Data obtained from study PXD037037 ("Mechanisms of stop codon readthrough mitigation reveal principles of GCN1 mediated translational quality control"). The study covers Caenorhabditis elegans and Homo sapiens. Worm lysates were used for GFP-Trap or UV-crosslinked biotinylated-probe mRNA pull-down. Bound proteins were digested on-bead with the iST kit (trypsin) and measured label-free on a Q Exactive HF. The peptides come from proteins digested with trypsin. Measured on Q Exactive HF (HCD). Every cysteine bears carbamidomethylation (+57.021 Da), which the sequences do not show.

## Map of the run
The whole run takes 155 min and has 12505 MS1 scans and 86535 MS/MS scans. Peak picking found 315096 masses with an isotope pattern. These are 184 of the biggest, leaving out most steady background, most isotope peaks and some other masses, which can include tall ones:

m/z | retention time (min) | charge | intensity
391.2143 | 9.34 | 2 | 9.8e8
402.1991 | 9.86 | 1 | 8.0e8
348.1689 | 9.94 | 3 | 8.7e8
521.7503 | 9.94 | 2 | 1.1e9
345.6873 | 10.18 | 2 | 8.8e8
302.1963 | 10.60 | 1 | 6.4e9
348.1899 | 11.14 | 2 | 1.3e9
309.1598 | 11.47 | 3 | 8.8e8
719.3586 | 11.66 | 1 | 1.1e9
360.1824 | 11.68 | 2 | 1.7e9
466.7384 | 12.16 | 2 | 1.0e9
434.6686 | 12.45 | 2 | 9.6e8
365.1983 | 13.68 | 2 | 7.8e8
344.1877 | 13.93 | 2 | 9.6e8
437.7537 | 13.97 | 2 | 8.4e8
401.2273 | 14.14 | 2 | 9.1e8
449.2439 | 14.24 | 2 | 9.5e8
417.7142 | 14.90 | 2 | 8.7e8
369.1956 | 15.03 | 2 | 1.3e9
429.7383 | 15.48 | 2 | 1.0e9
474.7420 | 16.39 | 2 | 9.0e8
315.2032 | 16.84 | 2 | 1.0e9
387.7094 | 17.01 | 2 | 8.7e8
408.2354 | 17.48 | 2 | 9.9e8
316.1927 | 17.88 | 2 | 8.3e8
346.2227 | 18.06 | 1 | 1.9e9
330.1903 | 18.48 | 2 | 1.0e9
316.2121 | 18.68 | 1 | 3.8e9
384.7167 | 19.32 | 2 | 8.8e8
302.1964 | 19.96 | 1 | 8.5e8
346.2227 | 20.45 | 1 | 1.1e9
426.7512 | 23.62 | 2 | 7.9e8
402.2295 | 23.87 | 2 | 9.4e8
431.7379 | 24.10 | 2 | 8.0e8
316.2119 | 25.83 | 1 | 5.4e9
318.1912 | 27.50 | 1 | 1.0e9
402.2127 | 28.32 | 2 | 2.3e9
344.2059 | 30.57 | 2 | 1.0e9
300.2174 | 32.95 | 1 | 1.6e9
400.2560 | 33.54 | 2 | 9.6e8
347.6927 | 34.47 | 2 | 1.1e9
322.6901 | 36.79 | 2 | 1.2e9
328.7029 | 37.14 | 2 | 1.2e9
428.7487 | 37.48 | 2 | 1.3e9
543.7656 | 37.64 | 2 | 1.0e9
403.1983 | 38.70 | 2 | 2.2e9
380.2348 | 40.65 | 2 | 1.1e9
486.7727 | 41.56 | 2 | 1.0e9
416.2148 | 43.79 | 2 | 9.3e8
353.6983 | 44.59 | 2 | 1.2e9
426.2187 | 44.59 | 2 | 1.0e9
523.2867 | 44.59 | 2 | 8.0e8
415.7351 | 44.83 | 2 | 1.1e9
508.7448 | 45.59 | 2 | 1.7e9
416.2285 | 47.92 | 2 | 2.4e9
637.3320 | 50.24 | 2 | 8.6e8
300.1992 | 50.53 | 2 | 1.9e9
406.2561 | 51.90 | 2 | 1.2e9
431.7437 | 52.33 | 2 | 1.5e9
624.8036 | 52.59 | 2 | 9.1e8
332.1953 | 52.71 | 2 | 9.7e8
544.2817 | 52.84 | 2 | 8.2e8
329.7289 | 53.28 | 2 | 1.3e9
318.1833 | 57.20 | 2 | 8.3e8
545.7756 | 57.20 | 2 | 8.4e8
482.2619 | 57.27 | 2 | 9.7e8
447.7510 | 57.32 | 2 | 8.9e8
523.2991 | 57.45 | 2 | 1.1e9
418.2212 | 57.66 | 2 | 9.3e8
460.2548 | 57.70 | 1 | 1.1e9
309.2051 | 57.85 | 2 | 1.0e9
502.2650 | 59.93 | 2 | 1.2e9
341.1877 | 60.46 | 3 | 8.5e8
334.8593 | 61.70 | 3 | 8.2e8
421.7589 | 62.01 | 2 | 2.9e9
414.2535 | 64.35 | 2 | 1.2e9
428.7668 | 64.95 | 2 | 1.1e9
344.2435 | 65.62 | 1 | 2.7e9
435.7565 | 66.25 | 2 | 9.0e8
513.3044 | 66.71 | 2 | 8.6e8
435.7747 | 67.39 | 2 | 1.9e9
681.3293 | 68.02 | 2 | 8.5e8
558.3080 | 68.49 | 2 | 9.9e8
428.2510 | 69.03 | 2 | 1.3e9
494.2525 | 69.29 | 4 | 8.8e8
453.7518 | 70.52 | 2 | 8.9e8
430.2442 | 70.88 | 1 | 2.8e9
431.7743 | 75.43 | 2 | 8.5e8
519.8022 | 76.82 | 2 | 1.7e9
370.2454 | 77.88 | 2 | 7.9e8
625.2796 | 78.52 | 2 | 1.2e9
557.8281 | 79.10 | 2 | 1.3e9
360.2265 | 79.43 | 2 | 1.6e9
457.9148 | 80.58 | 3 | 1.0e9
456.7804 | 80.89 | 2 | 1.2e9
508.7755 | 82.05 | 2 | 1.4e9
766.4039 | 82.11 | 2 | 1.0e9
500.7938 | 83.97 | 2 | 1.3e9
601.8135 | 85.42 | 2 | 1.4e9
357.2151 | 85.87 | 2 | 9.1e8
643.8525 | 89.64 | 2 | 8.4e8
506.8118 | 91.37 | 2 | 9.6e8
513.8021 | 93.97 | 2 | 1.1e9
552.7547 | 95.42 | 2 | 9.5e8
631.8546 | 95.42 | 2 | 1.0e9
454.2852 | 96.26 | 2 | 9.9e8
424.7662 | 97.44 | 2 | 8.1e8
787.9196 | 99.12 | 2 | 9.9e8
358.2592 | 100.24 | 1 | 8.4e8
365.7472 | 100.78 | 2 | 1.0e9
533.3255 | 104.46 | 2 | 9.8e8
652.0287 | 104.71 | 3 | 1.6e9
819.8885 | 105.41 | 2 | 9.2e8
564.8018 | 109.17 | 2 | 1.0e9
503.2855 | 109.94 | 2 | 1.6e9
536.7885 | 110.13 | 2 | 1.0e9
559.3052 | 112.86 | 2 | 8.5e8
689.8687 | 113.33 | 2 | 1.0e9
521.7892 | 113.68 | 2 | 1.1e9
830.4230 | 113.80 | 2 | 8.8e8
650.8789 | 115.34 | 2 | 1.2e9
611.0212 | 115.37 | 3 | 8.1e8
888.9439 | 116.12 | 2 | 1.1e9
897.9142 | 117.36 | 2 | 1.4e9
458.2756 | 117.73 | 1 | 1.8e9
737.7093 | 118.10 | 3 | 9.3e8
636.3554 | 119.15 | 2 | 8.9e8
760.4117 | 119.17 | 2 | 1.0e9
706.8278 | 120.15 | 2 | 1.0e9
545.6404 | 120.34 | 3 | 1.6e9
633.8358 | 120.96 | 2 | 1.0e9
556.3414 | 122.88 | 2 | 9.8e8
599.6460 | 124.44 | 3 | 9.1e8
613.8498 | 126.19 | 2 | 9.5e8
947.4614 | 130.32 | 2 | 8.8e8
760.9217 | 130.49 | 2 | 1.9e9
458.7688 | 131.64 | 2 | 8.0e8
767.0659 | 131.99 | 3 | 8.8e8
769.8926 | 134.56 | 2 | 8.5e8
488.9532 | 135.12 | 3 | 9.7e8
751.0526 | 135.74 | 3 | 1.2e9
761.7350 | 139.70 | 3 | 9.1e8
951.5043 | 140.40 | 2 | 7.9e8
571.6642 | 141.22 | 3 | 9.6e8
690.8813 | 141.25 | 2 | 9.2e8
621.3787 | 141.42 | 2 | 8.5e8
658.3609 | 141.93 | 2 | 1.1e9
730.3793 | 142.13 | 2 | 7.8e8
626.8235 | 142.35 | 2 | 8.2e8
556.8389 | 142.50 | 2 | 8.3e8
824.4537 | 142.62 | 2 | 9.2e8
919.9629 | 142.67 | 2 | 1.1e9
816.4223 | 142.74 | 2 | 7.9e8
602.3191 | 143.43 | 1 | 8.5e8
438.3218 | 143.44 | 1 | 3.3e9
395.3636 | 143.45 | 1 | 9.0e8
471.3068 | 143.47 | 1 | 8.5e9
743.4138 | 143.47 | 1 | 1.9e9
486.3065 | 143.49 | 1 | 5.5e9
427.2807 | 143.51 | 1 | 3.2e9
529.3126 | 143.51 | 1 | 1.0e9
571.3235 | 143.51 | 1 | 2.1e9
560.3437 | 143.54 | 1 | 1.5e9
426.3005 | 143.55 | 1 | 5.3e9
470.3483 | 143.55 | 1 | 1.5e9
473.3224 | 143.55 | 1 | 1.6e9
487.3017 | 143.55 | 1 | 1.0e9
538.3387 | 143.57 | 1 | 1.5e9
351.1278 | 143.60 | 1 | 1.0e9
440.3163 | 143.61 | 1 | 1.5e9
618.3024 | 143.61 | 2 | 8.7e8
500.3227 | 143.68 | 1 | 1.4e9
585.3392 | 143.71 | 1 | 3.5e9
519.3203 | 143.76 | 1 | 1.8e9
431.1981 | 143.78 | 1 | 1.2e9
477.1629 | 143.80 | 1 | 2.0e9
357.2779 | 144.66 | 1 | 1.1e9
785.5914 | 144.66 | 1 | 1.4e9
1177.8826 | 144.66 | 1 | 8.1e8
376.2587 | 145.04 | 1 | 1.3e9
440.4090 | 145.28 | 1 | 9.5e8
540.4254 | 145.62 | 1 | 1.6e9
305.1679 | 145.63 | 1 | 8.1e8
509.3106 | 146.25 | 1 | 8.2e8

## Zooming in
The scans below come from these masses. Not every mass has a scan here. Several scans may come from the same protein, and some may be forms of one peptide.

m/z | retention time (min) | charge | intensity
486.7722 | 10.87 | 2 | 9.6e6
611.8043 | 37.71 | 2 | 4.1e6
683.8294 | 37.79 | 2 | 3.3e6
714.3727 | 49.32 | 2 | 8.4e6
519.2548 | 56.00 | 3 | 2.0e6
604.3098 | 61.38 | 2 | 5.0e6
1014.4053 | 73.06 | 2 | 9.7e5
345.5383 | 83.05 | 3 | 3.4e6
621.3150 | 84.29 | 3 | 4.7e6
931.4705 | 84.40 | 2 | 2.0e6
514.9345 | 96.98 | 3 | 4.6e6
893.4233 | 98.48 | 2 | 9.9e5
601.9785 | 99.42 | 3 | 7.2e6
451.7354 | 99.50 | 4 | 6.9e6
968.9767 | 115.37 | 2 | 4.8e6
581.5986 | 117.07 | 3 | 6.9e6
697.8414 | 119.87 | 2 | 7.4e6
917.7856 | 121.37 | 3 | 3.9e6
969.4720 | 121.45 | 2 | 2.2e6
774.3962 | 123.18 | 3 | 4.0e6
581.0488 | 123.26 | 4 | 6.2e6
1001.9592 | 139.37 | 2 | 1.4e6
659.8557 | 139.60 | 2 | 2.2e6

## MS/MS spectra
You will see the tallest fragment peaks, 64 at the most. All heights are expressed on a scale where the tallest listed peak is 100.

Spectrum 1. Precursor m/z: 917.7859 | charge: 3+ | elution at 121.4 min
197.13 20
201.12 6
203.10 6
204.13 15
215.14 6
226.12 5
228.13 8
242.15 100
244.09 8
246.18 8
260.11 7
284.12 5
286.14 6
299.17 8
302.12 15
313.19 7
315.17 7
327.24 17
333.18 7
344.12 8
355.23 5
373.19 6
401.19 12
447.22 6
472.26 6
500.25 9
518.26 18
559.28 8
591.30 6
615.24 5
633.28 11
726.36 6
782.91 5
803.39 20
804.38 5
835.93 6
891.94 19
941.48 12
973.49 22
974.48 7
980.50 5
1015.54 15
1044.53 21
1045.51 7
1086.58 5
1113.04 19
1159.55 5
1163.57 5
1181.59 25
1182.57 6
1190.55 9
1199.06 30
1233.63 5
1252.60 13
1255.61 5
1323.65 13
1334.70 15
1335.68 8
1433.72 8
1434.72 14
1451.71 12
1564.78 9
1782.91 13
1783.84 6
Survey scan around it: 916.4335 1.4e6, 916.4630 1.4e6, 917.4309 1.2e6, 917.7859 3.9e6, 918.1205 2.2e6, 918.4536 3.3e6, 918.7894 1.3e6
Assignments:
m/z 204.13: y2
m/z 333.18: y3
m/z 447.22: y4
m/z 518.26: y5
m/z 633.28: y6
m/z 803.39: y8
m/z 973.49: y10
m/z 1044.53: y11
m/z 1181.59: y12
m/z 591.30: y12++
m/z 1323.65: y14
m/z 1451.71: y15
m/z 726.36: y15++
m/z 1564.78: y16
m/z 782.91: y16++
m/z 1782.91: y18
m/z 891.94: y18++
m/z 941.48: y19++
m/z 1113.04: y23++
m/z 1199.06: y25++
m/z 1255.61: y26++
m/z 242.15: b3
m/z 355.23: b4
m/z 315.17: y3-H2O
m/z 500.25: y5-H2O
m/z 1163.57: y12-H2O
m/z 1433.72: y15-H2O
m/z 1434.72: y15-NH3
m/z 1190.55: y25-NH3++
m/z 327.24: a4
m/z 228.13: internal GIG
m/z 244.09: internal NE
m/z 286.14: internal IGD
m/z 299.17: internal AGIG
m/z 313.19: internal IQA
m/z 344.12: internal DGGN
m/z 373.19: internal MIQ
Call: VAAIGDGGNDVSMIQAAHAGIGIDANEGK
Confidence: almost certain, 99%
Protein: Probable phospholipid-transporting ATPase tat-5 (tat-5, G5EBH1)

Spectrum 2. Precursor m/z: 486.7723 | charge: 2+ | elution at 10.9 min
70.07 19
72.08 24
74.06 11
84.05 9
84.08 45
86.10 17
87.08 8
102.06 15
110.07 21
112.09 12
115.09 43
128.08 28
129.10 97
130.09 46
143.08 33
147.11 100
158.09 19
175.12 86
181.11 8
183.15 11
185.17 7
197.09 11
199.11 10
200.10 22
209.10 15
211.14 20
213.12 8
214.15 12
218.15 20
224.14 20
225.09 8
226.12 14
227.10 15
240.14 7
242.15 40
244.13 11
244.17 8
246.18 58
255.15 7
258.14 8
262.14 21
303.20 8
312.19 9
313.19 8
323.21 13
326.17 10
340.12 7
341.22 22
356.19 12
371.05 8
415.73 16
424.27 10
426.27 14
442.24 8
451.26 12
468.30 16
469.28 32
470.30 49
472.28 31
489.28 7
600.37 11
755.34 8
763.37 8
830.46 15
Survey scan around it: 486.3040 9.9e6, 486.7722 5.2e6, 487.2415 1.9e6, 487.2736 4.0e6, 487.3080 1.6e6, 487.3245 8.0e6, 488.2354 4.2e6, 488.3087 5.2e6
Assignments:
m/z 147.11: y1
m/z 246.18: y2
m/z 472.28: y4
m/z 600.37: y5
m/z 830.46: y7
m/z 415.73: y7++
m/z 451.26: y8++
m/z 143.08: b2
m/z 244.13: b3
m/z 129.10: y1-H2O
m/z 130.09: y1-NH3
m/z 226.12: b3-H2O
m/z 115.09: a2
m/z 326.17: internal PEV
m/z 70.07: imm(P)
m/z 72.08: imm(V)
m/z 74.06: imm(T)
m/z 84.05: imm(E-H2O)
m/z 84.08: imm(K-NH3)
m/z 102.06: imm(E)
Call: AATEKPEVK
Confidence: almost certain, 99%
Protein: 26S rRNA (cytosine-C(5))-methyltransferase nsun-1 (nsun-1, Q9TYV5)

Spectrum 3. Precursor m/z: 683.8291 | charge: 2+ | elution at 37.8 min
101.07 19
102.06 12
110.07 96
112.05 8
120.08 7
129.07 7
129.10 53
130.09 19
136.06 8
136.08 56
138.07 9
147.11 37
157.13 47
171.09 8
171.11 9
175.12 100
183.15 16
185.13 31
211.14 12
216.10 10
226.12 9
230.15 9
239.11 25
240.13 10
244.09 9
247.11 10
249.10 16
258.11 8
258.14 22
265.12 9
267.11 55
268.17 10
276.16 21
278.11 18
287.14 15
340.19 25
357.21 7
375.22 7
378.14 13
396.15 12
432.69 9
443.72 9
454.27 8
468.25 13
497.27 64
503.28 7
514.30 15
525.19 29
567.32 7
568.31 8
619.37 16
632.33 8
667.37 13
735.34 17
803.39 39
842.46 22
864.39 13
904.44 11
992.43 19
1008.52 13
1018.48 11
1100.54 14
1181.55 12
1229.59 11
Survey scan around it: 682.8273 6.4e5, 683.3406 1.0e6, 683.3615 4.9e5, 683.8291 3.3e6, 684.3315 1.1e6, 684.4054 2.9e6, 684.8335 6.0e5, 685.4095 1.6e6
Assignments:
m/z 147.11: y1
m/z 276.16: y2
m/z 375.22: y3
m/z 503.28: y4
m/z 632.33: y5
m/z 842.46: y7
m/z 1100.54: y9
m/z 1229.59: y10
m/z 267.11: b2
m/z 396.15: b3
m/z 525.19: b4
m/z 735.34: b6
m/z 864.39: b7
m/z 432.69: b7++
m/z 992.43: b8
m/z 129.10: y1-H2O
m/z 130.09: y1-NH3
m/z 258.14: y2-H2O
m/z 357.21: y3-H2O
m/z 249.10: b2-H2O
m/z 378.14: b3-H2O
m/z 239.11: a2
m/z 340.19: internal EPI
m/z 468.25: internal PIEQ
m/z 567.32: internal PIEQV
m/z 101.07: imm(Q)
m/z 102.06: imm(E)
m/z 110.07: imm(H)
Call: HEEEPIEQVEK
Confidence: almost certain, 99%
Protein: 26S rRNA (cytosine-C(5))-methyltransferase nsun-1 (nsun-1, Q9TYV5)

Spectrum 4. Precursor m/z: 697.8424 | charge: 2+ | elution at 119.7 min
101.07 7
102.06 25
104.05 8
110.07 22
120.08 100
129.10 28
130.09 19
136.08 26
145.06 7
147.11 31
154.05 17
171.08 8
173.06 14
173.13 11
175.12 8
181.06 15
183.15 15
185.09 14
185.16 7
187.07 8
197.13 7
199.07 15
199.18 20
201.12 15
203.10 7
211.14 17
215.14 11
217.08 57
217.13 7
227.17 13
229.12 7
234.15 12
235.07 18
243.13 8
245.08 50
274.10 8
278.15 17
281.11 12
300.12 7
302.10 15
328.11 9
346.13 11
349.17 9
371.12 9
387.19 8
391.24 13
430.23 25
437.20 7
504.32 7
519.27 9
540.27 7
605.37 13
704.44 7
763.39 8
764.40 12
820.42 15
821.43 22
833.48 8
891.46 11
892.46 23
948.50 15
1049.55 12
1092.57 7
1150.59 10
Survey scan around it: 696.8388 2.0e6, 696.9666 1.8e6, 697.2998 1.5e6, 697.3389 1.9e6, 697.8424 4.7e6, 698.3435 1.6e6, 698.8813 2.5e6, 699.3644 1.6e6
Assignments:
m/z 147.11: y1
m/z 278.15: y2
m/z 391.24: y3
m/z 504.32: y4
m/z 605.37: y5
m/z 704.44: y6
m/z 833.48: y7
m/z 948.50: y8
m/z 1049.55: y9
m/z 1150.59: y10
m/z 245.08: b2
m/z 346.13: b3
m/z 129.10: y1-H2O
m/z 130.09: y1-NH3
m/z 328.11: b3-H2O
m/z 217.08: a2
m/z 102.06: imm(E)
m/z 104.05: imm(M)
Call: DETTDEVTLLMK
Confidence: almost certain, 99%
Protein: Probable phospholipid-transporting ATPase tat-5 (tat-5, G5EBH1)

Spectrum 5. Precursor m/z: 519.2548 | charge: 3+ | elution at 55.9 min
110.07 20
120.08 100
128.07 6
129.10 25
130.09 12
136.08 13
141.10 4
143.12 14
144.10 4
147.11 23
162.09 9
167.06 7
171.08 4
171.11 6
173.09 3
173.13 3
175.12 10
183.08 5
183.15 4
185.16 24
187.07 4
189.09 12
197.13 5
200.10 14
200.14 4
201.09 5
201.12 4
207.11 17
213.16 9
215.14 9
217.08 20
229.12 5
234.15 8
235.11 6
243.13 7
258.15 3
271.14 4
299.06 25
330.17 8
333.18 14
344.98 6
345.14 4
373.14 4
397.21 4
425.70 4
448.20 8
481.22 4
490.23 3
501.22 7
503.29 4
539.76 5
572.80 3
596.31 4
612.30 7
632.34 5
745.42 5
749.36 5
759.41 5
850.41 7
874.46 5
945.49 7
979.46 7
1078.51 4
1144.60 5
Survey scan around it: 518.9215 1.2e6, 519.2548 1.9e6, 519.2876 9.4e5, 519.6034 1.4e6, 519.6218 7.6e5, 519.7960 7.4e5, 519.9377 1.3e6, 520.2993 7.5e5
Assignments:
m/z 147.11: y1
m/z 234.15: y2
m/z 397.21: y3
m/z 612.30: y5
m/z 749.36: y6
m/z 850.41: y7
m/z 425.70: y7++
m/z 979.46: y8
m/z 490.23: y8++
m/z 1078.51: y9
m/z 539.76: y9++
m/z 596.31: y10++
m/z 235.11: b2
m/z 129.10: y1-H2O
m/z 130.09: y1-NH3
m/z 481.22: y8-H2O++
m/z 207.11: a2
m/z 185.16: internal LV-CO
m/z 189.09: internal SE-CO
m/z 201.12: internal VE-CO
m/z 213.16: internal LV
m/z 215.14: internal EL-CO
m/z 217.08: internal SE
m/z 229.12: internal VE
m/z 243.13: internal EL
m/z 330.17: internal SEL
m/z 110.07: imm(H)
m/z 120.08: imm(F)
m/z 136.08: imm(Y)
Call: FSELVETHSQYSK as its M+1 isotope
Confidence: almost certain, 99%
Protein: Cubilin homolog (cubn-1, Q20911)

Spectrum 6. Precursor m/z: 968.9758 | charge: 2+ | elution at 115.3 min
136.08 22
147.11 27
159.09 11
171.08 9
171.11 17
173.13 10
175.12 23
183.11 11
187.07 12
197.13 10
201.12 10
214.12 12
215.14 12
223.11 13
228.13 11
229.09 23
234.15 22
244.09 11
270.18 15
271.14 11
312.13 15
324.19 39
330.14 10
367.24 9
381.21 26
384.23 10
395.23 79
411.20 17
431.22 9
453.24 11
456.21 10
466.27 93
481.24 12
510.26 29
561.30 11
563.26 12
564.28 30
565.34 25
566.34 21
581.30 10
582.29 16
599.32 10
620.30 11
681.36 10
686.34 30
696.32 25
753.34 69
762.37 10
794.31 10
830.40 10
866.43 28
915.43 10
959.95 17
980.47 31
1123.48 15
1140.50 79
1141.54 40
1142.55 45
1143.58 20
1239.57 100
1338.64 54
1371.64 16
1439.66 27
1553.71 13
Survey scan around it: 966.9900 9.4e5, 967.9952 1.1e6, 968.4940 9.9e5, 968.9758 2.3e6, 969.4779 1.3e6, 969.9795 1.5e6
Assignments:
m/z 147.11: y1
m/z 234.15: y2
m/z 381.21: y3
m/z 510.26: y4
m/z 696.32: y6
m/z 753.34: y7
m/z 866.43: y8
m/z 980.47: y9
m/z 1140.50: y10
m/z 1239.57: y11
m/z 1338.64: y12
m/z 171.11: b2
m/z 270.18: b3
m/z 384.23: b4
m/z 599.32: b6
m/z 1123.48: y10-NH3
m/z 481.24: b5-NH3
m/z 581.30: b6-H2O
m/z 582.29: b6-NH3
m/z 681.36: b7-NH3
m/z 173.13: internal TV-CO
m/z 183.11: internal TV-H2O
m/z 187.07: internal GE
m/z 201.12: internal TV
m/z 214.12: internal VN
m/z 228.13: internal NL
m/z 229.09: internal NN
m/z 244.09: internal GGE
m/z 271.14: internal GVN
m/z 312.13: internal NNT-H2O
m/z 330.14: internal NNT
Call: LGVNNTVVCNLGGEEFSK
Confidence: almost certain, 99%
Protein: 26S rRNA (cytosine-C(5))-methyltransferase nsun-1 (nsun-1, Q9TYV5)

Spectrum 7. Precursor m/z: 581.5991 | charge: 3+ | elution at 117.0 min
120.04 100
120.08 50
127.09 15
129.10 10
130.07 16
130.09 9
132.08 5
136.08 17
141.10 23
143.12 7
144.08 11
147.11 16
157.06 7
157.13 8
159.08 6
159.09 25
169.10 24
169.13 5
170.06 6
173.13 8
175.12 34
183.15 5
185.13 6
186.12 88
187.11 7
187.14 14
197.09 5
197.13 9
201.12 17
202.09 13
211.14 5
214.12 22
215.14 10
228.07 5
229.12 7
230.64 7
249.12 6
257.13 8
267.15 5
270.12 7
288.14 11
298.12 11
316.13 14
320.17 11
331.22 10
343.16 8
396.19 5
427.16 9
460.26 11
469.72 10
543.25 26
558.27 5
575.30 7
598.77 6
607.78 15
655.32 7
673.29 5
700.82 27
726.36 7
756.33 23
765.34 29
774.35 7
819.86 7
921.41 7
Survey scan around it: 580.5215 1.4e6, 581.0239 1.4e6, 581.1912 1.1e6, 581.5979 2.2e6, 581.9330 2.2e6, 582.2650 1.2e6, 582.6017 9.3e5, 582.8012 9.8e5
Assignments:
m/z 175.12: y1
m/z 331.22: y2
m/z 460.26: y3
m/z 230.64: y3++
m/z 575.30: y4
m/z 396.19: y6++
m/z 469.72: y7++
m/z 543.25: y8++
m/z 607.78: y9++
m/z 700.82: y10++
m/z 765.34: y11++
m/z 214.12: b2
m/z 343.16: b3
m/z 558.27: y4-NH3
m/z 673.29: y5-NH3
m/z 774.35: y6-NH3
m/z 921.41: y7-NH3
m/z 598.77: y9-H2O++
m/z 756.33: y11-H2O++
m/z 197.09: b2-NH3
m/z 186.12: a2
m/z 201.12: internal VE-CO
m/z 229.12: internal VE
m/z 249.12: internal FT
m/z 288.14: internal EW-CO
m/z 298.12: internal EW-H2O
m/z 316.13: internal EW
m/z 120.08: imm(F)
m/z 159.09: imm(W)
Call: NVEWEFFTDDERR
Confidence: almost certain, 99%
Protein: Serine/threonine-protein kinase RIO3 (riok-3, P34649)

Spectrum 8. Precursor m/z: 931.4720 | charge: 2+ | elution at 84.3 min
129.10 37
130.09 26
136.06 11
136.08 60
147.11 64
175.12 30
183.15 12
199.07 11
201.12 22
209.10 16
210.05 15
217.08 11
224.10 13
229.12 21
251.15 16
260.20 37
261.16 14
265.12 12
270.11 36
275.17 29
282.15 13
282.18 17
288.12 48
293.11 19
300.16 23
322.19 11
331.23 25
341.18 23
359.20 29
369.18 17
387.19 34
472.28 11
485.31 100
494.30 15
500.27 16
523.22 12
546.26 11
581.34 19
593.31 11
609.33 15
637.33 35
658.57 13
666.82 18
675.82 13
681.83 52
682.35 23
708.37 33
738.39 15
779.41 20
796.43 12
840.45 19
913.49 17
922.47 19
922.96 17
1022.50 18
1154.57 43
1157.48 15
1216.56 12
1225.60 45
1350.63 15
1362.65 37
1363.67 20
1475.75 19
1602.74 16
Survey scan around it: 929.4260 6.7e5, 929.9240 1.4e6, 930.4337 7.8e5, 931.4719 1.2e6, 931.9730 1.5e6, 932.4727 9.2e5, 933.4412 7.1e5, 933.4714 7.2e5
Assignments:
m/z 147.11: y1
m/z 260.20: y2
m/z 331.23: y3
m/z 494.30: y4
m/z 581.34: y5
m/z 840.45: y8
m/z 1154.57: y11
m/z 1225.60: y12
m/z 1362.65: y13
m/z 681.83: y13++
m/z 1475.75: y14
m/z 738.39: y14++
m/z 217.08: b2
m/z 288.12: b3
m/z 387.19: b4
m/z 500.27: b5
m/z 637.33: b6
m/z 708.37: b7
m/z 779.41: b8
m/z 1022.50: b10
m/z 1602.74: b16
m/z 129.10: y1-H2O
m/z 130.09: y1-NH3
m/z 199.07: b2-H2O
m/z 270.11: b3-H2O
m/z 369.18: b4-H2O
m/z 546.26: b11-H2O++
m/z 1350.63: b14-H2O
m/z 675.82: b14-H2O++
m/z 472.28: a5
m/z 922.47: prec-H2O++
m/z 922.96: prec-NH3++
m/z 209.10: internal HA
m/z 251.15: internal LH
m/z 322.19: internal LHA
m/z 136.08: imm(Y)
Call: ESAVLHAAQDSATSYAIK
Confidence: almost certain, 99%
Protein: Serine/threonine-protein kinase RIO3 (riok-3, P34649)

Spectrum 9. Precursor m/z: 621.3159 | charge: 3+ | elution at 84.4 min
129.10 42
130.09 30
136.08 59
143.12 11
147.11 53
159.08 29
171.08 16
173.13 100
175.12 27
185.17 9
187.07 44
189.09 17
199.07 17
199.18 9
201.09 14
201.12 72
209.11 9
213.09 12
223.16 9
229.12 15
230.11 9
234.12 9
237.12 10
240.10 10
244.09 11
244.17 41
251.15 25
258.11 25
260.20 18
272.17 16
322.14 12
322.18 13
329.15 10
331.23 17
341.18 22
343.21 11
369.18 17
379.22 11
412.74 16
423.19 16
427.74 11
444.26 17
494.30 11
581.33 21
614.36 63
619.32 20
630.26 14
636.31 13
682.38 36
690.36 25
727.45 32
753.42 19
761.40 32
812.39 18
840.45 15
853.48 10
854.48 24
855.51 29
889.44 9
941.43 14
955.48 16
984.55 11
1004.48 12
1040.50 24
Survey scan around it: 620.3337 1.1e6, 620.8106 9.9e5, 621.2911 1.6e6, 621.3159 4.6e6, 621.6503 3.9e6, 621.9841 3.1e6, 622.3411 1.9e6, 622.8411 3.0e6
Same neutral mass as scan 8, at another charge and at about the same time. Shared peaks include scan 8's y1, y2, y3, y4, y5 and y8.
Assignments:
m/z 147.11: y1
m/z 260.20: y2
m/z 331.23: y3
m/z 494.30: y4
m/z 581.33: y5
m/z 682.38: y6
m/z 753.42: y7
m/z 840.45: y8
m/z 955.48: y9
m/z 129.10: y1-H2O
m/z 130.09: y1-NH3
m/z 199.07: b2-H2O
m/z 369.18: b4-H2O
m/z 619.32: b6-H2O
m/z 690.36: b7-H2O
m/z 761.40: b8-H2O
m/z 889.44: b9-H2O
m/z 1004.48: b10-H2O
m/z 189.09: a2
m/z 423.19: internal ATSY
m/z 136.08: imm(Y)
Call: ESAVLHAAQDSATSYAIK
Confidence: almost certain, 99%
Protein: Serine/threonine-protein kinase RIO3 (riok-3, P34649)

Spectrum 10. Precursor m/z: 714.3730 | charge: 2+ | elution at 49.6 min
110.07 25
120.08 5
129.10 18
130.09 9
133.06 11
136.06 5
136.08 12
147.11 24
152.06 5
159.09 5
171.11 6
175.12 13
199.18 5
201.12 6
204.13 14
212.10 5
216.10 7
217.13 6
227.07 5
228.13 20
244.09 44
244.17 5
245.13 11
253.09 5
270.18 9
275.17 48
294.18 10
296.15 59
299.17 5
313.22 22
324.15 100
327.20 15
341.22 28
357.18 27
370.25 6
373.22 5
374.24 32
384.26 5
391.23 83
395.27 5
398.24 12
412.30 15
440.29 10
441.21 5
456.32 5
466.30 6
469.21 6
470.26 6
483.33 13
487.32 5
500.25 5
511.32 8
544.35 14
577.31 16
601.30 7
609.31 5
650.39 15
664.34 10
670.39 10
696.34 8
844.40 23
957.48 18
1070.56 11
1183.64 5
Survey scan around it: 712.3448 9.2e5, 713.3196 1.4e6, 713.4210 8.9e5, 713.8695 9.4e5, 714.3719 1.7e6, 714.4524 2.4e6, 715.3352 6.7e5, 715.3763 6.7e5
Assignments:
m/z 175.12: y1
m/z 500.25: y4
m/z 844.40: y7
m/z 957.48: y8
m/z 1070.56: y9
m/z 1183.64: y10
m/z 244.09: b2
m/z 357.18: b3
m/z 470.26: b4
m/z 227.07: b2-NH3
m/z 216.10: a2
m/z 110.07: imm(H)
Call: DQLLISQEHSTR as its M+1 isotope
Confidence: almost certain, 99%
Protein: Cubilin homolog (cubn-1, Q20911)

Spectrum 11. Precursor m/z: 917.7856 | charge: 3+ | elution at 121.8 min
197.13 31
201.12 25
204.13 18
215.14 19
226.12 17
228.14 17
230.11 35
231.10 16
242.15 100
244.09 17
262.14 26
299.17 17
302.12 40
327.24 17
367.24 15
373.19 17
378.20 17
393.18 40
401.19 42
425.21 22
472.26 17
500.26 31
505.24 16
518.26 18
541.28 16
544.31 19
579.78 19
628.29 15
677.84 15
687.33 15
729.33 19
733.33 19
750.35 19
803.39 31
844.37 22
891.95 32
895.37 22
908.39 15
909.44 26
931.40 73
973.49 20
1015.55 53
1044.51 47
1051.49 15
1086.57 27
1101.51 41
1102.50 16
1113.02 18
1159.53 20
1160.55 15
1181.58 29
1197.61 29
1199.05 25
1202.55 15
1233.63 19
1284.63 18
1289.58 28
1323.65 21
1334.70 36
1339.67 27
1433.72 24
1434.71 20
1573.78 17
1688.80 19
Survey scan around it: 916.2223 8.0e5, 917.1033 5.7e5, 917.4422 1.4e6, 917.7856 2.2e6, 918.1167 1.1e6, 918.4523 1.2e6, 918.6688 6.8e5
The same precursor as scan 1 and at about the same time. Recurring here: that scan's y8, y10, y11, y12, y14, y18++, y23++ and y25++.
Assignments:
m/z 204.13: y2
m/z 518.26: y5
m/z 803.39: y8
m/z 973.49: y10
m/z 1044.51: y11
m/z 1181.58: y12
m/z 1323.65: y14
m/z 891.95: y18++
m/z 1113.02: y23++
m/z 1199.05: y25++
m/z 242.15: b3
m/z 500.26: y5-H2O
m/z 729.33: y7-NH3
m/z 1433.72: y15-H2O
m/z 1434.71: y15-NH3
m/z 909.44: b20-H2O++
m/z 228.14: internal GIG
m/z 299.17: internal AGIG
m/z 373.19: internal MIQ
Call: VAAIGDGGNDVSMIQAAHAGIGIDANEGK
Confidence: highly likely, 90%
Protein: Probable phospholipid-transporting ATPase tat-5 (tat-5, G5EBH1)

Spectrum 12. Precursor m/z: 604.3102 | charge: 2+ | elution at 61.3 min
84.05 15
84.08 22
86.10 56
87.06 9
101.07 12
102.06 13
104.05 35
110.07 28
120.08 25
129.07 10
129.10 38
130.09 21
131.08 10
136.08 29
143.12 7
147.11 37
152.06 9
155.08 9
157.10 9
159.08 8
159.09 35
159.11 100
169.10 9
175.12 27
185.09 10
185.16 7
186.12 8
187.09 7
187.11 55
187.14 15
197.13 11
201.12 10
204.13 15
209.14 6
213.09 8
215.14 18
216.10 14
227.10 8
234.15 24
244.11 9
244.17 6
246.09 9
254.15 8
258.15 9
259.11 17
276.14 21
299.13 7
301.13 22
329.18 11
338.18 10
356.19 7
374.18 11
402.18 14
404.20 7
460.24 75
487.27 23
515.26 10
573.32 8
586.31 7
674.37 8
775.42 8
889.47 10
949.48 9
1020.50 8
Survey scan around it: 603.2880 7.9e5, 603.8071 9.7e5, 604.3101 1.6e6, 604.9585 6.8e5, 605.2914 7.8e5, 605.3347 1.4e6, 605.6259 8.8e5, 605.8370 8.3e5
Assignments:
m/z 147.11: y1
m/z 234.15: y2
m/z 460.24: y4
m/z 573.32: y5
m/z 674.37: y6
m/z 775.42: y7
m/z 889.47: y8
m/z 1020.50: y9
m/z 187.11: b2
m/z 129.10: y1-H2O
m/z 130.09: y1-NH3
m/z 329.18: y6-NH3++
m/z 169.10: b2-H2O
m/z 159.11: a2
m/z 187.14: internal TL-CO
m/z 197.13: internal TL-H2O
m/z 215.14: internal TL
m/z 216.10: internal NT
m/z 227.10: internal PE
m/z 246.09: internal MN
m/z 84.05: imm(E-H2O)
m/z 84.08: imm(K-NH3)
m/z 86.10: imm(L/I)
m/z 87.06: imm(N)
m/z 102.06: imm(E)
m/z 104.05: imm(M)
Call: SVMNTTLPESK as its M+1 isotope
Confidence: almost certain, 99%
Protein: Probable phospholipid-transporting ATPase tat-5 (tat-5, G5EBH1)

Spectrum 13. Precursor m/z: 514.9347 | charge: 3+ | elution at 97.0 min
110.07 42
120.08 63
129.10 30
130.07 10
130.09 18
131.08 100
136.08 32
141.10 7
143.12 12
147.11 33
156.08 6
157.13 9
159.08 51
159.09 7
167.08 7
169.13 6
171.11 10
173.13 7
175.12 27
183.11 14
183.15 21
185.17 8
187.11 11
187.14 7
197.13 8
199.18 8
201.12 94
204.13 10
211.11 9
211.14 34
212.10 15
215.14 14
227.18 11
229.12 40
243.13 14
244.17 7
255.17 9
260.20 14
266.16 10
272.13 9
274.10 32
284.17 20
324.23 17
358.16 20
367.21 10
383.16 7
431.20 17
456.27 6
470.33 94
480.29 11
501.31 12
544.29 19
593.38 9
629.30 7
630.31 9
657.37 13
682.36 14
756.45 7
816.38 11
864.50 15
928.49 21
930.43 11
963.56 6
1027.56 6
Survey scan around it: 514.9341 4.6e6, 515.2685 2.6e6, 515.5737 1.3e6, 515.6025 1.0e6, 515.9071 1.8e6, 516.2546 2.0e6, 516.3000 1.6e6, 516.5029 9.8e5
Assignments:
m/z 147.11: y1
m/z 284.17: y2
m/z 431.20: y3
m/z 544.29: y4
m/z 657.37: y5
m/z 756.45: y6
m/z 928.49: y8
m/z 1027.56: y9
m/z 159.08: b2
m/z 274.10: b3
m/z 129.10: y1-H2O
m/z 130.09: y1-NH3
m/z 266.16: y2-H2O
m/z 367.21: y3-CH4SO
m/z 480.29: y4-CH4SO
m/z 593.38: y5-CH4SO
m/z 864.50: y8-CH4SO
m/z 963.56: y9-CH4SO
m/z 131.08: a2
m/z 272.13: internal VGD
m/z 358.16: internal DIE
m/z 110.07: imm(H)
Call: SADIEVGDVIIM[Oxidation]HK
Confidence: almost certain, 99%
Protein: Probable phospholipid-transporting ATPase tat-5 (tat-5, G5EBH1)

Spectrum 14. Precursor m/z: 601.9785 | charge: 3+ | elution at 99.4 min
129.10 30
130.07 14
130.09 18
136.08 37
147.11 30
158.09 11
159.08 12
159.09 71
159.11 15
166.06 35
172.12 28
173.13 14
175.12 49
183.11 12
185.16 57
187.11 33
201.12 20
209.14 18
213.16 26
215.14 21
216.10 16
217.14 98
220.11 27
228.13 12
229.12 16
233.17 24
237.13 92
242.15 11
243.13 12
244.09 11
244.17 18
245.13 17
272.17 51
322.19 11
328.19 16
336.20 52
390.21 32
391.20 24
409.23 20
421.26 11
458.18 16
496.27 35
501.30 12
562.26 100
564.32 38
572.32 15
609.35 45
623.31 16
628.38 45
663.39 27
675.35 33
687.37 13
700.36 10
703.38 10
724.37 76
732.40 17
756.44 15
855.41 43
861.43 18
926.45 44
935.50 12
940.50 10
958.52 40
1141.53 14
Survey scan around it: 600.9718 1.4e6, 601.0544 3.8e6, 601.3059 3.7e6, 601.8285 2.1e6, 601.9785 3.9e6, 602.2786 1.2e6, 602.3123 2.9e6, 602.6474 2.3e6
Assignments:
m/z 175.12: y1
m/z 272.17: y2
m/z 409.23: y3
m/z 496.27: y4
m/z 609.35: y5
m/z 724.37: y6
m/z 855.41: y7
m/z 926.45: y8
m/z 1141.53: y10
m/z 237.13: b2
m/z 336.20: b3
m/z 564.32: b5
m/z 663.39: b6
m/z 158.09: y1-NH3
m/z 732.40: b7-H2O
m/z 209.14: a2
m/z 159.11: internal VS-CO
m/z 173.13: internal LS-CO
m/z 183.11: internal LS-H2O
m/z 185.16: internal VI-CO
m/z 187.11: internal VS
m/z 201.12: internal LS
m/z 213.16: internal VI
m/z 216.10: internal SQ
m/z 229.12: internal ID
m/z 328.19: internal VID
Call: VHVIDVSQAMDLSHPR
Confidence: almost certain, 99%
Protein: Serine/threonine-protein kinase RIO3 (riok-3, P34649)

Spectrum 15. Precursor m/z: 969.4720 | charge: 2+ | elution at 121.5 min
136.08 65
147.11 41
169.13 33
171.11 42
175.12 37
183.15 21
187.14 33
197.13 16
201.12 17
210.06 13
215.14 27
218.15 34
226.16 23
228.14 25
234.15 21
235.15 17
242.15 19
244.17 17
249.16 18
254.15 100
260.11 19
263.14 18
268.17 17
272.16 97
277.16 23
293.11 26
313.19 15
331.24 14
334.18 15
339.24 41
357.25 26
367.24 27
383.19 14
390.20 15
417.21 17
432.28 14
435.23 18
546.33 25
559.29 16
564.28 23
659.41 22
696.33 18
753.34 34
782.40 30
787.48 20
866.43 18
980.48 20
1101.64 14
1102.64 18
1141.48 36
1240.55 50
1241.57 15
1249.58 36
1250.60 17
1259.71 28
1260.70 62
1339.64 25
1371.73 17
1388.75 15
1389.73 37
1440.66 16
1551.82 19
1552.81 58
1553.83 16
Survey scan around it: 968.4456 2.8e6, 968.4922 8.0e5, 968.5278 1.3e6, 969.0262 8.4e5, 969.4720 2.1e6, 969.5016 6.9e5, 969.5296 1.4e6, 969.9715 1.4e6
Relative to scan 6, this peptide measures about 0.99 Da heavier. The peaks in common include that scan's b2, y1, y2, y6, y7 and y8. Moved by the same mass: scan 6's y10 to 1141.48, y11 to 1240.55, y12 to 1339.64.
Assignments:
m/z 147.11: y1
m/z 234.15: y2
m/z 696.33: y6
m/z 753.34: y7
m/z 866.43: y8
m/z 1141.48: y10
m/z 1240.55: y11
m/z 1339.64: y12
m/z 1440.66: y13
m/z 171.11: b2
Call: LGVNNTVVCN[Deamidated]LGGEEFSK
Confidence: almost certain, 99%
Protein: 26S rRNA (cytosine-C(5))-methyltransferase nsun-1 (nsun-1, Q9TYV5)

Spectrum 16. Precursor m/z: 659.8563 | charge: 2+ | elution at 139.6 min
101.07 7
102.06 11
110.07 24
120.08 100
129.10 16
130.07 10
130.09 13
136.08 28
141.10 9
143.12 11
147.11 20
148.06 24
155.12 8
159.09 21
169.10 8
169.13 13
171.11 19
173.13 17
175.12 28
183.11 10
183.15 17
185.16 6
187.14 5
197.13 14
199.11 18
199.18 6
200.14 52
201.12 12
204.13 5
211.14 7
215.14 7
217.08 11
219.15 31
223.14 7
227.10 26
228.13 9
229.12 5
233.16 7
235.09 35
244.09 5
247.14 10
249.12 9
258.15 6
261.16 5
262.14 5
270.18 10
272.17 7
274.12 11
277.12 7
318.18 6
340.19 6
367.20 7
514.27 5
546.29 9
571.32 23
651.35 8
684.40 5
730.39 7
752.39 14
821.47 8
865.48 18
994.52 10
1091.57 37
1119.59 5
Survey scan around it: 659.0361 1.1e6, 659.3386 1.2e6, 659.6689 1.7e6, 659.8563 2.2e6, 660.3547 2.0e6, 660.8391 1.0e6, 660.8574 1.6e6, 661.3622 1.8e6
Assignments:
m/z 175.12: y1
m/z 651.35: y5
m/z 752.39: y6
m/z 865.48: y7
m/z 994.52: y8
m/z 1091.57: y9
m/z 546.29: y9++
m/z 228.13: b2
m/z 200.14: a2
m/z 340.19: internal IPE
m/z 102.06: imm(E)
m/z 120.08: imm(F)
Call: NIPELTSEFLR
Confidence: almost certain, 99%
Protein: Transient receptor potential channel (gon-2, Q93971)

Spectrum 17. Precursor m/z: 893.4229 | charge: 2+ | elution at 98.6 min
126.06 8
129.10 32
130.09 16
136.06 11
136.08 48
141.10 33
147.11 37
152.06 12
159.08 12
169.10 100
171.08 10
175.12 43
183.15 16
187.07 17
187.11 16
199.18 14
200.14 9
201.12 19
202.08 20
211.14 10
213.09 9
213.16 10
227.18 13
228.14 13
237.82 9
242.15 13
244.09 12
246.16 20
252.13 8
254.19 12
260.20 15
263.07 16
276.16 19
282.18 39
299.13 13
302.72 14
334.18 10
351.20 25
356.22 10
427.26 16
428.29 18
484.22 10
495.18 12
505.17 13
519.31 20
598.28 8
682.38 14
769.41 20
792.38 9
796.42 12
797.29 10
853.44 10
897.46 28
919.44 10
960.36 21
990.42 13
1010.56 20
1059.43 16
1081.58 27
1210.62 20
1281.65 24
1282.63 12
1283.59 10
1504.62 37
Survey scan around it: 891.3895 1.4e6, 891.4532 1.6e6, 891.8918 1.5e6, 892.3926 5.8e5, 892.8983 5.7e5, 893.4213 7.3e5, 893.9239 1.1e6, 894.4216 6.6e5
Assignments:
m/z 147.11: y1
m/z 260.20: y2
m/z 519.31: y5
m/z 682.38: y6
m/z 769.41: y7
m/z 897.46: y8
m/z 1010.56: y9
m/z 1081.58: y10
m/z 1210.62: y11
m/z 1281.65: y12
m/z 187.07: b2
m/z 244.09: b3
m/z 505.17: b5
m/z 129.10: y1-H2O
m/z 130.09: y1-NH3
m/z 159.08: a2
m/z 136.08: imm(Y)
Call: DAGNM[Oxidation]AEAIQSYSTALK
Confidence: almost certain, 99%
Protein: UDP-N-acetylglucosamine--peptide N-acetylglucosaminyltransferase (ogt-1, O18158)

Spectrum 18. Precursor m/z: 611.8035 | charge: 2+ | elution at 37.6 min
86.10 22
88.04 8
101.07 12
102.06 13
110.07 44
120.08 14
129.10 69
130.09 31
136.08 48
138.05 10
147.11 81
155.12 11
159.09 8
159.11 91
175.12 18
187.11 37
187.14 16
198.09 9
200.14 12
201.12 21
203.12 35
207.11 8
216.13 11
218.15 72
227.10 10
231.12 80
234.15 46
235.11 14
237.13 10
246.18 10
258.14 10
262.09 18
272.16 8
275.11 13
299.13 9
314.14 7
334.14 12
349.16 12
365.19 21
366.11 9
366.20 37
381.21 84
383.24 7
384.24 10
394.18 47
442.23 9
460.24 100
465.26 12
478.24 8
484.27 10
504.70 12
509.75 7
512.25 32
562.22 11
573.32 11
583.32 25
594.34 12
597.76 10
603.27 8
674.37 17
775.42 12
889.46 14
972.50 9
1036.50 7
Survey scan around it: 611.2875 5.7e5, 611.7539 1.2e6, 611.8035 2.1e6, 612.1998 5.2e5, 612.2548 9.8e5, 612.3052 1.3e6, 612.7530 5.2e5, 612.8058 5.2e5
Assignments:
m/z 147.11: y1
m/z 234.15: y2
m/z 460.24: y4
m/z 573.32: y5
m/z 674.37: y6
m/z 775.42: y7
m/z 889.46: y8
m/z 1036.50: y9
m/z 187.11: b2
m/z 334.14: b3
m/z 129.10: y1-H2O
m/z 130.09: y1-NH3
m/z 216.13: y2-H2O
m/z 442.23: y4-H2O
m/z 972.50: y9-CH4SO
m/z 509.75: y9-H2O++
m/z 159.11: a2
m/z 314.14: internal PES
m/z 86.10: imm(L/I)
m/z 102.06: imm(E)
Call: SVM[Oxidation]NTTLPESK
Confidence: almost certain, 99%
Protein: Probable phospholipid-transporting ATPase tat-5 (tat-5, G5EBH1)

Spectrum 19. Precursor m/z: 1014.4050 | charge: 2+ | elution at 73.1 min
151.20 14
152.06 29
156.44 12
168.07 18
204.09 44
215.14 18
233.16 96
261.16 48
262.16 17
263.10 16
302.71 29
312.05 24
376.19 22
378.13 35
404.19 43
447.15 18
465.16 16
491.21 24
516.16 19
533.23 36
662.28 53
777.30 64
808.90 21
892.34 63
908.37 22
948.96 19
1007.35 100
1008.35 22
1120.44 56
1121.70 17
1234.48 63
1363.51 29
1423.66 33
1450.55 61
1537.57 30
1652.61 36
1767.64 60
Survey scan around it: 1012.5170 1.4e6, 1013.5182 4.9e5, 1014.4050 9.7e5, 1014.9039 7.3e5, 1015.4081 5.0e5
Assignments:
m/z 404.19: y3
m/z 533.23: y4
m/z 662.28: y5
m/z 777.30: y6
m/z 892.34: y7
m/z 1007.35: y8
m/z 1120.44: y9
m/z 1234.48: y10
m/z 1363.51: y11
m/z 1450.55: y12
m/z 1537.57: y13
m/z 1652.61: y14
m/z 1767.64: y15
m/z 261.16: b2
m/z 376.19: b3
m/z 491.21: b4
m/z 908.37: b8
m/z 233.16: a2
m/z 263.10: internal FD
m/z 378.13: internal FDD
m/z 465.16: internal FDDS
Call: IFDDSSENLDDDEENRD
Confidence: almost certain, 99%
Protein: MRH domain-containing protein (CELE_F48E8.4, Q09396)

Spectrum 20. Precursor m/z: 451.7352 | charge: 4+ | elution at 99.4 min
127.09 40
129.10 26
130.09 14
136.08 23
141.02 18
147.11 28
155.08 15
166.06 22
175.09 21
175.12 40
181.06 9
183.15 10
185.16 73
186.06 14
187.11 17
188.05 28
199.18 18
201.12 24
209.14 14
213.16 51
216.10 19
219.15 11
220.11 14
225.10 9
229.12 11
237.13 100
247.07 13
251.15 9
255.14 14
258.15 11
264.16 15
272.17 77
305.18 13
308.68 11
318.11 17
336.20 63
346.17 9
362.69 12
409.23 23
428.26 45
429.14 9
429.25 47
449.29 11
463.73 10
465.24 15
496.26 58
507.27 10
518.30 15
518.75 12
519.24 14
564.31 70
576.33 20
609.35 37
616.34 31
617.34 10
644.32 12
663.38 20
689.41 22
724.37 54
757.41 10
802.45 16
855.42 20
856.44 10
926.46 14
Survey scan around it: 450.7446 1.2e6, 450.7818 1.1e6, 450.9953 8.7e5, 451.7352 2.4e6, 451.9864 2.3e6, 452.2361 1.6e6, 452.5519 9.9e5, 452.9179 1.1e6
The same neutral mass as scan 14, at another charge and at about the same time. Shared peaks include that scan's y1, y2, y3, y4, y5, y6, y7 and y8.
Assignments:
m/z 175.12: y1
m/z 272.17: y2
m/z 409.23: y3
m/z 496.26: y4
m/z 609.35: y5
m/z 305.18: y5++
m/z 724.37: y6
m/z 362.69: y6++
m/z 855.42: y7
m/z 926.46: y8
m/z 463.73: y8++
m/z 237.13: b2
m/z 336.20: b3
m/z 449.29: b4
m/z 564.31: b5
m/z 663.38: b6
m/z 255.14: y2-NH3
m/z 518.75: y9-H2O++
m/z 209.14: a2
m/z 185.16: internal VI-CO
m/z 187.11: internal VS
m/z 201.12: internal LS
m/z 213.16: internal VI
m/z 216.10: internal SQ
m/z 225.10: internal SH
m/z 229.12: internal ID
m/z 247.07: internal MD
m/z 318.11: internal AMD
m/z 465.24: internal HVID
Call: VHVIDVSQAMDLSHPR
Confidence: almost certain, 99%
Protein: Serine/threonine-protein kinase RIO3 (riok-3, P34649)

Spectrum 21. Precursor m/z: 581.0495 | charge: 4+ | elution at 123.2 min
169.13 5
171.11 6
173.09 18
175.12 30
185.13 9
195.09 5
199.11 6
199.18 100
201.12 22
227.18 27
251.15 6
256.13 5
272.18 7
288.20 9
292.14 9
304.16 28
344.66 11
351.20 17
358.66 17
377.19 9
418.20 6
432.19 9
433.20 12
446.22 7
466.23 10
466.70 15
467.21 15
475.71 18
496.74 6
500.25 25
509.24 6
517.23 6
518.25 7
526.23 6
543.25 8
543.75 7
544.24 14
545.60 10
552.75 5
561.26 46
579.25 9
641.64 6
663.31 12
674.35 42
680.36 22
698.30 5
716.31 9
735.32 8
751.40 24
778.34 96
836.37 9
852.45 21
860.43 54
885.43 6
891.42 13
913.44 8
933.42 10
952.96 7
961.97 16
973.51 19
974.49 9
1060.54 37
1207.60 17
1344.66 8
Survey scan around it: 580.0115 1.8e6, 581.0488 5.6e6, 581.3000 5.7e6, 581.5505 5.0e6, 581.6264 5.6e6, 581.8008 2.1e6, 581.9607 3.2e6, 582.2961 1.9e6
Assignments:
m/z 175.12: y1
m/z 304.16: y2
m/z 433.20: y3
m/z 561.26: y4
m/z 674.35: y5
m/z 860.43: y6
m/z 973.51: y7
m/z 1060.54: y8
m/z 1207.60: y9
m/z 1344.66: y10
m/z 913.44: y15++
m/z 961.97: y16++
m/z 641.64: y16+++
m/z 227.18: b2
m/z 543.25: y4-H2O
m/z 544.24: y4-NH3
m/z 952.96: y16-H2O++
m/z 199.18: a2
m/z 171.11: internal TP-CO
m/z 173.09: internal AT
m/z 185.13: internal IA
m/z 195.09: internal GH
m/z 199.11: internal TP
m/z 201.12: internal SL
m/z 256.13: internal TPG
m/z 292.14: internal PGH
m/z 579.25: internal PGHTAD
Call: LIATPGHTADHFSLWLQEER
Confidence: almost certain, 99%
Protein: Beta-lactamase-like protein 2 homolog (Y53F4B.39, Q95Q18)
Likely co-fragmented peptide: RVEDYDITATLDGFK, 3+, precursor 581.63. Ions: y3 351.20, y4 466.23, b4 500.25, b5 663.31, y6 680.36, y7 751.40, b6 778.34, y8 852.45, b7 891.42

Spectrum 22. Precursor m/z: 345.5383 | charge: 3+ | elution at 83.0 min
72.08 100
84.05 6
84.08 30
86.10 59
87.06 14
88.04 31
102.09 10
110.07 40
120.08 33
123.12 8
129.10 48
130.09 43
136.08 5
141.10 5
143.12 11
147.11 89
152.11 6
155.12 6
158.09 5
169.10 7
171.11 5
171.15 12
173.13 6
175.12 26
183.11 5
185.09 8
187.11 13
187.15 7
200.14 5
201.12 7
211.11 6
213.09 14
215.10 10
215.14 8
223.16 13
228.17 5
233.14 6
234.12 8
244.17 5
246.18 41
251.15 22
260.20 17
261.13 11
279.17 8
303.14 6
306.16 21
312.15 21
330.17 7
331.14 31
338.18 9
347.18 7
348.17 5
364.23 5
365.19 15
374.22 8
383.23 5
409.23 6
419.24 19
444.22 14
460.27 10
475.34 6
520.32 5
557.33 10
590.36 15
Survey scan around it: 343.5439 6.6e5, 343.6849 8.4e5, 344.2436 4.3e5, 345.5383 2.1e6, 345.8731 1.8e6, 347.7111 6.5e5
Assignments:
m/z 147.11: y1
m/z 246.18: y2
m/z 173.13: y3++
m/z 460.27: y4
m/z 557.33: y5
m/z 279.17: y5++
m/z 365.19: b3
m/z 129.10: y1-H2O
m/z 130.09: y1-NH3
m/z 228.17: y2-H2O
m/z 211.11: b2-NH3
m/z 347.18: b3-H2O
m/z 348.17: b3-NH3
m/z 87.06: a1
m/z 200.14: a2
m/z 185.09: internal PD-CO
m/z 187.11: internal DV-CO
m/z 213.09: internal PD
m/z 215.10: internal DV
m/z 223.16: internal LH-CO
m/z 251.15: internal LH
m/z 312.15: internal PDV
m/z 364.23: internal LHI
m/z 72.08: imm(V)
m/z 84.08: imm(K-NH3)
m/z 86.10: imm(L/I)
m/z 88.04: imm(D)
m/z 110.07: imm(H)
Call: NLHIPDVVK
Confidence: almost certain, 99%
Protein: MRH domain-containing protein (CELE_F48E8.4, Q09396)

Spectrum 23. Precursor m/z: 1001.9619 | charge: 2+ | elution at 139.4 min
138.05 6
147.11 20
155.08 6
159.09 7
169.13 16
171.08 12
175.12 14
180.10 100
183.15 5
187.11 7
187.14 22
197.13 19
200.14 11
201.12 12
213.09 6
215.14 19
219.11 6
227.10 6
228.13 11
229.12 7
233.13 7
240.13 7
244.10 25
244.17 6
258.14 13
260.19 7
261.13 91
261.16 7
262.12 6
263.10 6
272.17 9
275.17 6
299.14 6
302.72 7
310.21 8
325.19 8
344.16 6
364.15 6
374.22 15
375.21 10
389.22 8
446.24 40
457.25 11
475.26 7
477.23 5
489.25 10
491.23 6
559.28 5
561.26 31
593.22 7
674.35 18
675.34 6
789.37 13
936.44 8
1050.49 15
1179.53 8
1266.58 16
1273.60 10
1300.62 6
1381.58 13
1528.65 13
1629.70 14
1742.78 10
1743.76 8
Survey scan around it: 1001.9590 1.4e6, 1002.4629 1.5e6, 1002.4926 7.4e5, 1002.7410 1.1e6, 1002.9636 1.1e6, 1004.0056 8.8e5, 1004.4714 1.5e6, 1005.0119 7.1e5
Assignments:
m/z 147.11: y1
m/z 275.17: y2
m/z 389.22: y3
m/z 446.24: y4
m/z 561.26: y5
m/z 674.35: y6
m/z 789.37: y7
m/z 936.44: y8
m/z 1050.49: y9
m/z 1179.53: y10
m/z 1266.58: y11
m/z 1381.58: y12
m/z 1528.65: y13
m/z 1629.70: y14
m/z 1742.78: y15
m/z 261.13: b2
m/z 374.22: b3
m/z 475.26: b4
m/z 258.14: y2-NH3
m/z 197.13: b2-CH4SO
m/z 310.21: b3-CH4SO
m/z 457.25: b4-H2O
m/z 233.13: a2
m/z 187.14: internal LT-CO
m/z 201.12: internal DI-CO
m/z 215.14: internal LT
m/z 229.12: internal DI
m/z 263.10: internal FD
m/z 364.15: internal TFD
m/z 477.23: internal LTFD
Call: LM[Oxidation]LTFDSENFDIDGNQK
Confidence: almost certain, 99%
Protein: Cubilin homolog (cubn-1, Q20911)

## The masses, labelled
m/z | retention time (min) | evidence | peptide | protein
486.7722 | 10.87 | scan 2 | AATEKPEVK | nsun-1
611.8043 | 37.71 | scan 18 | SVM[Oxidation]NTTLPESK | tat-5
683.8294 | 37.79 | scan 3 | HEEEPIEQVEK | nsun-1
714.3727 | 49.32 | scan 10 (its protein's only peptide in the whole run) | DQLLISQEHSTR as its M+1 isotope | cubn-1 (rests on one peptide)
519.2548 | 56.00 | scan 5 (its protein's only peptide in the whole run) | FSELVETHSQYSK as its M+1 isotope | cubn-1 (rests on one peptide)
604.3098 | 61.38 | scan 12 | SVMNTTLPESK as its M+1 isotope | tat-5
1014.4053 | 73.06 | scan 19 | IFDDSSENLDDDEENRD | MRH domain-containing protein (Q09396)
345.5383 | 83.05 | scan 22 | NLHIPDVVK | MRH domain-containing protein (Q09396)
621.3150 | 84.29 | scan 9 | ESAVLHAAQDSATSYAIK | riok-3
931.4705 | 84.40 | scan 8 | ESAVLHAAQDSATSYAIK | riok-3
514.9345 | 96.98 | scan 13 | SADIEVGDVIIM[Oxidation]HK | tat-5
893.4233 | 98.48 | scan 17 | DAGNM[Oxidation]AEAIQSYSTALK | ogt-1
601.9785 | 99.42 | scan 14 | VHVIDVSQAMDLSHPR | riok-3
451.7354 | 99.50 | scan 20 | VHVIDVSQAMDLSHPR | riok-3
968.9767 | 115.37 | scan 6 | LGVNNTVVCNLGGEEFSK | nsun-1
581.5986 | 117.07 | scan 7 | NVEWEFFTDDERR | riok-3
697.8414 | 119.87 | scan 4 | DETTDEVTLLMK | tat-5
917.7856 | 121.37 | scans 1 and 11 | VAAIGDGGNDVSMIQAAHAGIGIDANEGK | tat-5
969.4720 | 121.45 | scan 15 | LGVNNTVVCN[Deamidated]LGGEEFSK | nsun-1
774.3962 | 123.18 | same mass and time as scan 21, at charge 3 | LIATPGHTADHFSLWLQEER | Y53F4B.39
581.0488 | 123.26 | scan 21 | LIATPGHTADHFSLWLQEER | Y53F4B.39
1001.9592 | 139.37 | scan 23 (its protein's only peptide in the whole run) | LM[Oxidation]LTFDSENFDIDGNQK | cubn-1 (rests on one peptide)
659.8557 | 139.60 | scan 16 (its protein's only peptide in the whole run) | NIPELTSEFLR | gon-2 (rests on one peptide)

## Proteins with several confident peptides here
- Scans 1, 4, 11, 12, 13 and 18: 4 peptides of Probable phospholipid-transporting ATPase tat-5 (tat-5, G5EBH1). These scans cover residues 203-216, 333-343, 583-594 and 808-836 of its 1074 residues.
- Scans 2, 3, 6 and 15: 3 peptides of 26S rRNA (cytosine-C(5))-methyltransferase nsun-1 (nsun-1, Q9TYV5). These scans cover residues 15-23, 55-65 and 353-370 of its 664 residues.
- Scans 5, 10 and 23: 3 peptides of Cubilin homolog (cubn-1, Q20911). These scans cover residues 2407-2419, 2510-2526 and 3184-3195 of its 4047 residues.
- Scans 7, 8, 9, 14 and 20: 3 peptides of Serine/threonine-protein kinase RIO3 (riok-3, P34649). These scans cover residues 258-275, 353-365 and 402-417 of its 510 residues.
- Scans 19 and 22: 2 peptides of MRH domain-containing protein (CELE_F48E8.4, Q09396). These scans cover residues 313-321 and 889-905 of its 905 residues.